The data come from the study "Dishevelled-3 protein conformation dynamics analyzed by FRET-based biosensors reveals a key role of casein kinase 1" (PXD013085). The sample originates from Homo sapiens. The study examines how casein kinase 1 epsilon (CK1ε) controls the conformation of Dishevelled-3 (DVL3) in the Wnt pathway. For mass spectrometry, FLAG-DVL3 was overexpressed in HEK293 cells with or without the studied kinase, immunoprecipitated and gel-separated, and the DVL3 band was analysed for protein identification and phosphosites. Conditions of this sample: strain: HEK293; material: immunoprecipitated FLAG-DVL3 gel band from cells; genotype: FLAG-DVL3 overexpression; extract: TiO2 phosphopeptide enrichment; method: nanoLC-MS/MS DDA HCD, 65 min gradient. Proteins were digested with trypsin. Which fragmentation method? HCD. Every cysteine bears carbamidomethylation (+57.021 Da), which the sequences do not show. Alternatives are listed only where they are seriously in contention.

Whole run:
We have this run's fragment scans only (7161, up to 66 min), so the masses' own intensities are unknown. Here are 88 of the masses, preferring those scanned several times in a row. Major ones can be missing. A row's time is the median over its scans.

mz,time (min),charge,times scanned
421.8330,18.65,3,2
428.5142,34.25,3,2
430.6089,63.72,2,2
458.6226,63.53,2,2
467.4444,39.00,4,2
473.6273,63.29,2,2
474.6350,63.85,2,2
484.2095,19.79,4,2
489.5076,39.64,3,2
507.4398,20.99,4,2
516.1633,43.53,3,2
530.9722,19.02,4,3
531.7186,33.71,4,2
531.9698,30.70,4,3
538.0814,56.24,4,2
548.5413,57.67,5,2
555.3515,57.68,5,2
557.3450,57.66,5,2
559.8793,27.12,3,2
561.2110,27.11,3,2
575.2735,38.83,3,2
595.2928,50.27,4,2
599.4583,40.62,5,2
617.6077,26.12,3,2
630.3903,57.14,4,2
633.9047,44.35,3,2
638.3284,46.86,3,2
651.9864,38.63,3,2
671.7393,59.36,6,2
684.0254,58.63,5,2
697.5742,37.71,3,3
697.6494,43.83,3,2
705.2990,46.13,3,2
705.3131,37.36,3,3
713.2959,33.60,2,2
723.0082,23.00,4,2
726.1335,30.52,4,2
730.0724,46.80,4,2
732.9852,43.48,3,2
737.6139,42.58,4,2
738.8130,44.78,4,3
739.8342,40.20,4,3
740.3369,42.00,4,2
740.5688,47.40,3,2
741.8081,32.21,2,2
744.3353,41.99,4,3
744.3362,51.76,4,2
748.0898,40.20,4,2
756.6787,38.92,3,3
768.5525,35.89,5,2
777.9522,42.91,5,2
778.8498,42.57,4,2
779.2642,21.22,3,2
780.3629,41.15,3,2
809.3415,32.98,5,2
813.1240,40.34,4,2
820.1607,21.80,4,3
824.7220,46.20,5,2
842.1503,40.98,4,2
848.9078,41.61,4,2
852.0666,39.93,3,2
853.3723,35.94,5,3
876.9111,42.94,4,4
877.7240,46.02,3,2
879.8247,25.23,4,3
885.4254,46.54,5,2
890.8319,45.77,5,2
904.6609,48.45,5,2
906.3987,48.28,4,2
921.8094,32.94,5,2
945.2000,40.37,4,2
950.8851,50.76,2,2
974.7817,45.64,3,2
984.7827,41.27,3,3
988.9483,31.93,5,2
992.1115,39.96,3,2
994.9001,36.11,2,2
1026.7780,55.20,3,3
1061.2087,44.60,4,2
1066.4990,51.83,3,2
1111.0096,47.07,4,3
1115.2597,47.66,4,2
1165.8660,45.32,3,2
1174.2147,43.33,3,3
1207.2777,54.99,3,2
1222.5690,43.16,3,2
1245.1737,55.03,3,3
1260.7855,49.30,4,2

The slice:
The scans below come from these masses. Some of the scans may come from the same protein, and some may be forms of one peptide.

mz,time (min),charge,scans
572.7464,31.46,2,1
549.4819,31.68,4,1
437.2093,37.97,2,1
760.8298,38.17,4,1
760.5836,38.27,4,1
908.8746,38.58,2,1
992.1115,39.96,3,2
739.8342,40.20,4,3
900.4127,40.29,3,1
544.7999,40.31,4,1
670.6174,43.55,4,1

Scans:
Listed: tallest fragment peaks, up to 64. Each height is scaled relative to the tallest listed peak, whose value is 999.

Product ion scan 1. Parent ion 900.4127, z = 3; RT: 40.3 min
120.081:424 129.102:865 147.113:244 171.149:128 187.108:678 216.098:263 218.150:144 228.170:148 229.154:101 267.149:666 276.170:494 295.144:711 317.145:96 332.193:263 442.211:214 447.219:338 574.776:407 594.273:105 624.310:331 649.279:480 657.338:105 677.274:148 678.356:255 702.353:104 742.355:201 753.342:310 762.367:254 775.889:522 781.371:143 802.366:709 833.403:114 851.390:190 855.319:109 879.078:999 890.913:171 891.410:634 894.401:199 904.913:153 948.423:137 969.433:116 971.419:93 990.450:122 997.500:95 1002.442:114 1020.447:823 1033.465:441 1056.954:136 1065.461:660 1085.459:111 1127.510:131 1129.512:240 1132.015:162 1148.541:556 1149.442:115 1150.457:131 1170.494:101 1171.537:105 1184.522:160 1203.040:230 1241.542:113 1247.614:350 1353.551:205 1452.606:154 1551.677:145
Sequence: FFFKSM[Oxidation]DDDFGVVKEEISDDNAK - 99%
Fragment ions: 120.08 -> imm F | 129.10 -> y1-H2O | 147.11 -> y1 | 218.15 -> y2 | 228.17 -> int. VK | 267.15 -> a2 | 276.17 -> int. FK | 295.14 -> b2 | 332.19 -> y3 | 442.21 -> b3 | 447.22 -> y4 | 574.78 -> y10 2+ | 624.31 -> y11 2+ | 649.28 -> y6 | 657.34 -> b5 | 677.27 -> b11 2+ | 702.35 -> y13 2+ | 753.34 -> y20 3+ | 762.37 -> y7 | 775.89 -> y14 2+ | 802.37 -> y21 3+ | 833.40 -> y15 2+ | 851.39 -> y22 3+ | 879.08 -> parent-CH4SO 3+ | 890.91 -> y16 2+ | 891.41 -> y8 | 894.40 -> parent-H2O 3+ | 904.91 -> b15 2+ | 948.42 -> y17 2+ | 969.43 -> b16 2+ | 1002.44 -> y9-H2O | 1020.45 -> y9 | 1033.47 -> y19-CH4SO 2+ | 1056.95 -> y19-NH3 2+ | 1065.46 -> y19 2+ | 1085.46 -> b9-CH4SO | 1129.51 -> y20 2+ | 1148.54 -> y10 | 1149.44 -> b9 | 1184.52 -> b20 2+ | 1203.04 -> y21 2+ | 1241.54 -> b21 2+ | 1247.61 -> y11 | 1353.55 -> b11 | 1452.61 -> b12 | 1551.68 -> b13

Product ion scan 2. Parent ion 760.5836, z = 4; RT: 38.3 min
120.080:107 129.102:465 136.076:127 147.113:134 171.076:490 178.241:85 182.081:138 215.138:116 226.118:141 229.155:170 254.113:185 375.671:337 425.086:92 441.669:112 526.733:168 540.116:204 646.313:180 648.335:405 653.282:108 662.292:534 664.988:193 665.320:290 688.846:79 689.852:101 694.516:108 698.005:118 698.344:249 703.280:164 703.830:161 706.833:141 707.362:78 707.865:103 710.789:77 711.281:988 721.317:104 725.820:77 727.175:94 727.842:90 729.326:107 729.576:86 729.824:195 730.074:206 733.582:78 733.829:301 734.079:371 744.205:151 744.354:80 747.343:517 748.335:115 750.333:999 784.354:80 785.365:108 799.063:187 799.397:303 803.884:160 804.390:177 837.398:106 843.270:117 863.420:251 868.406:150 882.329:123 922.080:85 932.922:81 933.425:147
Sequence: S[Phospho]MDDDFGVVKEEISDDNAKLPCFNGR at M+1 - 90%
Fragment ions: 120.08 -> imm F | 375.67 -> y6 2+ | 646.31 -> y11 2+ | 653.28 -> y5 | 664.99 -> y17 3+ | 665.32 -> y17 3+ isotope | 698.01 -> y18 3+ | 698.34 -> y18 3+ isotope | 703.83 -> y12 2+ | 747.34 -> y13 2+ | 750.33 -> y6 | 799.06 -> y21 3+ | 799.40 -> y21 3+ isotope | 803.88 -> y14 2+ | 804.39 -> y14 2+ isotope | 837.40 -> y22 3+ | 863.42 -> y7 | 868.41 -> y15 2+ | 932.92 -> y16 2+ | 933.43 -> y16 2+ isotope

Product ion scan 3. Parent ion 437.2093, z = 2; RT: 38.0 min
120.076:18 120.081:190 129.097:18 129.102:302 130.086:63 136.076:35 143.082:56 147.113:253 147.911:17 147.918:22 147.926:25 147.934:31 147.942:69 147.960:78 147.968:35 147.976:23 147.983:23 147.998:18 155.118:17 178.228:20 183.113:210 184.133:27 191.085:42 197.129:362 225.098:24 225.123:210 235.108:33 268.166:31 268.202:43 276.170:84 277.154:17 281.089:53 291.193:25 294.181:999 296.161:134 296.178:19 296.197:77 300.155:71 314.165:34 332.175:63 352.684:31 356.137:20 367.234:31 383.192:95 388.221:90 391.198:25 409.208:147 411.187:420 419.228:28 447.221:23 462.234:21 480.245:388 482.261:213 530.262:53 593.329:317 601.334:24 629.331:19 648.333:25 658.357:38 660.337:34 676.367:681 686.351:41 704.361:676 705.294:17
Sequence: VT[Phospho]LADFK - 99%
Fragment ions: 120.08 -> imm F | 129.10 -> y1-H2O | 130.09 -> y1-NH3 | 147.11 -> y1 | 183.11 -> b2-H3PO4 | 276.17 -> y2-H2O | 277.15 -> y2-NH3 | 281.09 -> b2 | 294.18 -> y2 | 296.20 -> b3-H3PO4 | 300.16 -> int. LAD | 367.23 -> b4-H3PO4 | 388.22 -> parent-H3PO4 2+ | 391.20 -> y3-H2O | 409.21 -> y3 | 447.22 -> int. LADF | 462.23 -> y4-H2O | 480.25 -> y4 | 482.26 -> b5-H3PO4 | 593.33 -> y5 | 629.33 -> b6-H3PO4 | 676.37 -> y6-H3PO4

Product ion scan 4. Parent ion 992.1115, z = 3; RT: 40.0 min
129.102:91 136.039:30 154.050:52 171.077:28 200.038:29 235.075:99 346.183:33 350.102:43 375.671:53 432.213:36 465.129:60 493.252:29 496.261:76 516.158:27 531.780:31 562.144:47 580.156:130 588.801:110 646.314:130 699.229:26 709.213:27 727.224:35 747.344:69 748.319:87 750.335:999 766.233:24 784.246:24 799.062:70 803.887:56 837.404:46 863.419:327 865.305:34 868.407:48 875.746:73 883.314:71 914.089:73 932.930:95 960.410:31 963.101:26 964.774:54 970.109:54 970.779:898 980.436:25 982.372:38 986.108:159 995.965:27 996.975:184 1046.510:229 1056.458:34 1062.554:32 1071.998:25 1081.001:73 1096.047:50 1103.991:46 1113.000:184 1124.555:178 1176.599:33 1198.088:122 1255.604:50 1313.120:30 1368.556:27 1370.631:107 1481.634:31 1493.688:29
Sequence: SM[Oxidation]DDDFGVVKEEISDDNAKLPCFNGR - 99%
Fragment ions: 171.08 -> b2-CH4SO | 235.08 -> b2 | 346.18 -> y3 | 350.10 -> b3 | 375.67 -> y6 2+ | 432.21 -> y7 2+ | 465.13 -> b4 | 493.25 -> y4 | 496.26 -> y8 2+ | 516.16 -> b5-CH4SO | 531.78 -> y9 2+ | 562.14 -> b5-H2O | 580.16 -> b5 | 588.80 -> y10 2+ | 646.31 -> y11 2+ | 699.23 -> a6 | 709.21 -> b6-H2O | 727.22 -> b6 | 747.34 -> y13 2+ | 750.34 -> y6 | 766.23 -> b7-H2O | 784.25 -> b7 | 803.89 -> y14 2+ | 863.42 -> y7 | 865.31 -> b8-H2O | 868.41 -> y15 2+ | 875.75 -> y23 3+ | 883.31 -> b8 | 914.09 -> y24 3+ | 932.93 -> y16 2+ | 963.10 -> y25 3+ | 970.78 -> parent-CH4SO 3+ | 986.11 -> parent-H2O 3+ | 996.98 -> y17 2+ | 1046.51 -> y18 2+ | 1056.46 -> b19 2+ | 1062.55 -> y9 | 1096.05 -> y19 2+ | 1103.99 -> b20-H2O 2+ | 1113.00 -> b20 2+ | 1124.56 -> y20 2+ | 1176.60 -> y10 | 1198.09 -> y21 2+ | 1255.60 -> y22 2+ | 1313.12 -> y23 2+ | 1368.56 -> b12 | 1370.63 -> y24 2+ | 1481.63 -> b13 | 1493.69 -> y13

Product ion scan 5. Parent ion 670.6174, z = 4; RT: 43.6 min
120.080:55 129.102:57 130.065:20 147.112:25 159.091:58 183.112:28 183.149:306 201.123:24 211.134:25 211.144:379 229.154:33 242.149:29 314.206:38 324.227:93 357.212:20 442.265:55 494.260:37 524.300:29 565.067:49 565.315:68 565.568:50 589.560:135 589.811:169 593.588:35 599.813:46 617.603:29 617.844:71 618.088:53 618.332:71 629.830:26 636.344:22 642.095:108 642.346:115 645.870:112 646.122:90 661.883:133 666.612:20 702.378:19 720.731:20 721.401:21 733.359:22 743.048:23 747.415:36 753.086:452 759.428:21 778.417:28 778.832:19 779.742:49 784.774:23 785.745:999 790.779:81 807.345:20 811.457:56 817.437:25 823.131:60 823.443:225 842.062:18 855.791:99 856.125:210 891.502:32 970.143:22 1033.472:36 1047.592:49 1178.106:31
Sequence: LPLPAERVT[Phospho]LADFKGVLQRPSYK at M+1 - 90%
Fragment ions: 120.08 -> imm F | 129.10 -> y1-H2O | 147.11 -> y1 | 183.15 -> a2 | 211.14 -> b2 | 242.15 -> int. LQ | 324.23 -> b3 | 494.26 -> y4 | 524.30 -> y9 2+ | 589.56 -> y20 4+ | 589.81 -> y20 4+ isotope | 642.10 -> y22 4+ | 642.35 -> y22 4+ isotope | 645.87 -> parent-H3PO4 4+ | 646.12 -> parent-H3PO4 4+ isotope | 661.88 -> y11 2+ | 778.42 -> y6 | 785.75 -> y20 3+ | 811.46 -> y14 2+ | 823.44 -> y21 3+ | 855.79 -> y22 3+ | 856.13 -> y22 3+ isotope | 891.50 -> y7 | 1047.59 -> y9 | 1178.11 -> y20 2+

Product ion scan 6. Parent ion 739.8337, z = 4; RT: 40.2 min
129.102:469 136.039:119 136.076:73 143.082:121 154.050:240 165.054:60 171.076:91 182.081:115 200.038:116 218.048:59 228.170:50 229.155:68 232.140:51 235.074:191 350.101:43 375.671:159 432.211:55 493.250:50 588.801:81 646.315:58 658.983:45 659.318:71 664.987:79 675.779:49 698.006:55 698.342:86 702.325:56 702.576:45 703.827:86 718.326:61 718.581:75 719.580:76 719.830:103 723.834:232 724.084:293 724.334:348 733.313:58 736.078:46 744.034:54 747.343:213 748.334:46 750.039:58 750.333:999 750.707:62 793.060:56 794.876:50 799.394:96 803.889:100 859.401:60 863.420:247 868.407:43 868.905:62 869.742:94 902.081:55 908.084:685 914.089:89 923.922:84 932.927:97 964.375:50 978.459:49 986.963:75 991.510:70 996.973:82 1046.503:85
Sequence: SM[Oxidation]DDD[Dehydrated]FGVVKEEISDDNAKLPCFNGR - 40% or SM[Oxidation]DD[Dehydrated]DFGVVKEEISDDNAKLPCFNGR - 40% or SM[Oxidation]D[Dehydrated]DDFGVVKEEISDDNAKLPCFNGR - 10%
Fragment ions under the best match: 171.08 -> b2-CH4SO | 228.17 -> int. VK | 232.14 -> y2 | 235.07 -> b2 | 350.10 -> b3 | 375.67 -> y6 2+ | 432.21 -> y7 2+ | 493.25 -> y4 | 588.80 -> y10 2+ | 646.32 -> y11 2+ | 664.99 -> y17 3+ | 675.78 -> b12 2+ | 698.01 -> y18 3+ | 698.34 -> y18 3+ isotope | 703.83 -> y12 2+ | 723.83 -> parent-CH4SO 4+ | 724.08 -> parent-CH4SO 4+ isotope | 724.33 -> parent-CH4SO 4+ 2nd isotope | 733.31 -> y6-NH3 | 747.34 -> y13 2+ | 750.04 -> y20 3+ | 750.33 -> y6 | 794.88 -> y14-H2O 2+ | 803.89 -> y14 2+ | 859.40 -> y15-H2O 2+ | 863.42 -> y7 | 868.41 -> y15 2+ | 868.91 -> y15 2+ isotope | 869.74 -> y23 3+ | 908.08 -> y24 3+ | 923.92 -> y16-H2O 2+ | 932.93 -> y16 2+ | 964.38 -> b9 | 991.51 -> y8 | 996.97 -> y17 2+ | 1046.50 -> y18 2+

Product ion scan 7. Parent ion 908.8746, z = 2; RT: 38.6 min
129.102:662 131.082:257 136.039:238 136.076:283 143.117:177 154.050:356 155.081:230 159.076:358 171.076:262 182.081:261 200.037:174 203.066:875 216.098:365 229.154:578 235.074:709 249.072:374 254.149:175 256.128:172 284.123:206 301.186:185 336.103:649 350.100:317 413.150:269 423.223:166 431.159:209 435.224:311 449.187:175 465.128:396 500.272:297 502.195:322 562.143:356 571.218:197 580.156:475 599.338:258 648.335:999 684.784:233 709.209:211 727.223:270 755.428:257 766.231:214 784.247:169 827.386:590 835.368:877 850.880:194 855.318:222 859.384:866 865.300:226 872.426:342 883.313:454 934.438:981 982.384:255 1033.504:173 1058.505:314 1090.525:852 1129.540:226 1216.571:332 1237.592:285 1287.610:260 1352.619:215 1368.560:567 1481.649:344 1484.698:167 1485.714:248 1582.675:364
Relative to scan 4, the neutral mass is about 1157.58 Da lighter. Shared peaks include scan 4's b3, b4, b5, b6, b7, b8, b12 and b13. Moved by the same mass: scan 4's y13 to 336.10 (y3 here).
Sequence: SM[Oxidation]DDDFGVVKEEISDD - 99%
Fragment ions: 171.08 -> b2-CH4SO | 203.07 -> int. SD | 235.07 -> b2 | 249.07 -> y2 | 336.10 -> y3 | 350.10 -> b3 | 449.19 -> y4 | 465.13 -> b4 | 500.27 -> int. KEEI | 562.14 -> b5-H2O | 580.16 -> b5 | 684.78 -> b12 2+ | 709.21 -> b6-H2O | 727.22 -> b6 | 766.23 -> b7-H2O | 784.25 -> b7 | 835.37 -> y7 | 855.32 -> a8 | 865.30 -> b8-H2O | 883.31 -> b8 | 934.44 -> y8 | 982.38 -> b9 | 1033.50 -> y9 | 1090.53 -> y10 | 1237.59 -> y11 | 1352.62 -> y12 | 1368.56 -> b12 | 1481.65 -> b13 | 1582.68 -> y14

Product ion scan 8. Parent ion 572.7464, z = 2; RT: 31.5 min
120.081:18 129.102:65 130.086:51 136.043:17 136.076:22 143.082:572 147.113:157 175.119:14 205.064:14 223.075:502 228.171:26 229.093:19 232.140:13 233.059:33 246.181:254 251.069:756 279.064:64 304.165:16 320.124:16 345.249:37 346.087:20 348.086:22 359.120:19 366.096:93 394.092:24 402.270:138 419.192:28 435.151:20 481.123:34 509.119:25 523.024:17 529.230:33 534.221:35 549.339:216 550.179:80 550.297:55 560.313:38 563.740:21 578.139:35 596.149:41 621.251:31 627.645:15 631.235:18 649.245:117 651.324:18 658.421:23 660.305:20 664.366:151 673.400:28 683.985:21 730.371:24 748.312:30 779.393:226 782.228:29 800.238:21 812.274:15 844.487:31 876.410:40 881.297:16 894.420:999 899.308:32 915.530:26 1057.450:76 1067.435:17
Sequence: SM[Dioxidation]DDDFGVVK - 90%
Fragment ions: 120.08 -> imm F | 129.10 -> y1-H2O | 130.09 -> y1-NH3 | 147.11 -> y1 | 223.08 -> a2 | 228.17 -> y2-H2O | 233.06 -> b2-H2O | 246.18 -> y2 | 251.07 -> b2 | 279.06 -> int. M[Dioxidation]D | 304.17 -> int. FGV | 320.12 -> int. DFG | 345.25 -> y3 | 346.09 -> int. DDD | 348.09 -> b3-H2O | 366.10 -> b3 | 394.09 -> int. M[Dioxidation]DD | 402.27 -> y4 | 419.19 -> int. DFGV | 435.15 -> int. DDFG | 481.12 -> b4 | 509.12 -> int. M[Dioxidation]DDD | 529.23 -> y9 2+ | 549.34 -> y5 | 563.74 -> parent-H2O 2+ | 578.14 -> b5-H2O | 596.15 -> b5 | 664.37 -> y6 | 779.39 -> y7 | 782.23 -> b7-H2O | 800.24 -> b7 | 876.41 -> y8-H2O | 881.30 -> b8-H2O | 894.42 -> y8 | 899.31 -> b8 | 1057.45 -> y9

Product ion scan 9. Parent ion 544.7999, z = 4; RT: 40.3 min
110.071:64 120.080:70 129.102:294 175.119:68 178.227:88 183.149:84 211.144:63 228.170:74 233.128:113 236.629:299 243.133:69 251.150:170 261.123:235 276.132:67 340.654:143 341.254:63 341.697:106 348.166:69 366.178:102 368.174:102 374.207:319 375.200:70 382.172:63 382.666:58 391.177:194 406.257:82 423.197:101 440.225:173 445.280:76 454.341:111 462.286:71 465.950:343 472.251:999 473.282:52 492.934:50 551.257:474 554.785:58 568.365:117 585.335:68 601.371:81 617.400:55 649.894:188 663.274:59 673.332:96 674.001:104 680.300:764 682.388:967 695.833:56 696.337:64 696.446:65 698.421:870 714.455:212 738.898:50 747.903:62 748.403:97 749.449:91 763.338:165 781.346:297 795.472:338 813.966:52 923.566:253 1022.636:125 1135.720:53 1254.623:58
Sequence: HLDGQETPYLVKLPLPAER - 99%
Fragment ions: 110.07 -> imm H | 175.12 -> y1 | 183.15 -> int. LP-CO | 211.14 -> int. LP | 228.17 -> int. VK | 233.13 -> int. PY-CO | 236.63 -> y4 2+ | 251.15 -> b2 | 261.12 -> int. PY | 276.13 -> b5 2+ | 340.65 -> b6 2+ | 341.25 -> int. LVK | 341.70 -> y6 2+ | 348.17 -> b3-H2O | 366.18 -> b3 | 374.21 -> int. PYL | 375.20 -> y3 | 382.17 -> b7-H2O 2+ | 382.67 -> b7-NH3 2+ | 391.18 -> b7 2+ | 423.20 -> b4 | 454.34 -> int. LVKL | 462.29 -> y8 2+ | 465.95 -> y12 3+ | 472.25 -> y4 | 551.26 -> b5 | 568.37 -> y10 2+ | 585.34 -> y5 | 601.37 -> int. PYLVK | 649.89 -> y11 2+ | 663.27 -> b6-NH3 | 680.30 -> b6 | 682.39 -> y6 | 698.42 -> y12 2+ | 714.46 -> int. PYLVKL | 738.90 -> b13-H2O 2+ | 747.90 -> b13 2+ | 748.40 -> b13 2+ isotope | 763.34 -> b7-H2O | 781.35 -> b7 | 795.47 -> y7 | 923.57 -> y8 | 1022.64 -> y9 | 1135.72 -> y10

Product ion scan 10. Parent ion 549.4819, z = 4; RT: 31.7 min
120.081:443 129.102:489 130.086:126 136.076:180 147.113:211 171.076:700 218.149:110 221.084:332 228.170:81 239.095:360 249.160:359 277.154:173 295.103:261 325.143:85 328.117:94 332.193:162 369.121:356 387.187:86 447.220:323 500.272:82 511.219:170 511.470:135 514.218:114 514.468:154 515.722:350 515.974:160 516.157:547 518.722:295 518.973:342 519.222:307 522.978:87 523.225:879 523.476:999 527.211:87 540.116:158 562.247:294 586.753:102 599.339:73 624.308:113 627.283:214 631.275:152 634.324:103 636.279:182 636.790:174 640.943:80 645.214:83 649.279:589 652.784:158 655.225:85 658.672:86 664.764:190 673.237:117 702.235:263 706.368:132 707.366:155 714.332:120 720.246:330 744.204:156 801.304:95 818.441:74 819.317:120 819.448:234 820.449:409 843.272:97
Sequence: S[Phospho]MDDDFGVVKEEISDDNAK at M+1 - 90%
Fragment ions: 120.08 -> imm F | 129.10 -> y1-H2O | 130.09 -> y1-NH3 | 147.11 -> y1 | 218.15 -> y2 | 325.14 -> y6 2+ | 332.19 -> y3 | 447.22 -> y4 | 562.25 -> y5 | 624.31 -> y11 2+ | 649.28 -> y6

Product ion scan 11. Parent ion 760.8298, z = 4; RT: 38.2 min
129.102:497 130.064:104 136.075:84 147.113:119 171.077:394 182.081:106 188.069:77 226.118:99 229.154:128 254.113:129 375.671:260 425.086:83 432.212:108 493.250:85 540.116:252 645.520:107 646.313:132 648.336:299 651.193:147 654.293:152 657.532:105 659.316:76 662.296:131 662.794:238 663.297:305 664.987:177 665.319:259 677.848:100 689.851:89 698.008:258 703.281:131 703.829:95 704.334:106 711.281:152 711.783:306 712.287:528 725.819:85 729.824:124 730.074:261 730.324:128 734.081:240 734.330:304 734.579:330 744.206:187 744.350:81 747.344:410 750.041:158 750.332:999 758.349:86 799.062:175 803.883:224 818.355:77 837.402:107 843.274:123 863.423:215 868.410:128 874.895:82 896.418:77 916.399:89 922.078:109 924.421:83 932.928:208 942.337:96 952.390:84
Sequence: S[Phospho]MDDDFGVVKEEISDDNAKLPCFNGR at M+2 - 99%
Fragment ions: 375.67 -> y6 2+ | 432.21 -> y7 2+ | 493.25 -> y4 | 646.31 -> y11 2+ | 664.99 -> y17 3+ | 665.32 -> y17 3+ isotope | 698.01 -> y18 3+ | 703.83 -> y12 2+ | 704.33 -> y12 2+ isotope | 747.34 -> y13 2+ | 750.04 -> y20 3+ | 750.33 -> y6 | 799.06 -> y21 3+ | 803.88 -> y14 2+ | 837.40 -> y22 3+ | 863.42 -> y7 | 868.41 -> y15 2+ | 924.42 -> y16-NH3 2+ | 932.93 -> y16 2+

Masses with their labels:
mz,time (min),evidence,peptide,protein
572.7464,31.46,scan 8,SM[Dioxidation]DDDFGVVK,DVL3
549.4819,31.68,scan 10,S[Phospho]MDDDFGVVKEEISDDNAK at M+1,DVL3
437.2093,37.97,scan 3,VT[Phospho]LADFK,DVL3 (or a close relative)
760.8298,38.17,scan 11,S[Phospho]MDDDFGVVKEEISDDNAKLPCFNGR at M+2,DVL3
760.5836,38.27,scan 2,S[Phospho]MDDDFGVVKEEISDDNAKLPCFNGR at M+1,DVL3
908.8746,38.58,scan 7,SM[Oxidation]DDDFGVVKEEISDD,DVL3
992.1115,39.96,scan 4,SM[Oxidation]DDDFGVVKEEISDDNAKLPCFNGR,DVL3
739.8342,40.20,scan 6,SM[Oxidation]DDD[Dehydrated]FGVVKEEISDDNAKLPCFNGR (site uncertain),DVL3
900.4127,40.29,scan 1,FFFKSM[Oxidation]DDDFGVVKEEISDDNAK,DVL3
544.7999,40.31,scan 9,HLDGQETPYLVKLPLPAER,DVL3
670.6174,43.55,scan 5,LPLPAERVT[Phospho]LADFKGVLQRPSYK at M+1,DVL3

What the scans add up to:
- Scans 1, 2, 3, 4, 5, 6, 7, 8, 9, 10 and 11: 8 peptides of Segment polarity protein dishevelled homolog DVL-3 (DVL3, Q92997). These scans cover residues 9-73 of its 716 residues. 1 of the peptides could also come from a close relative.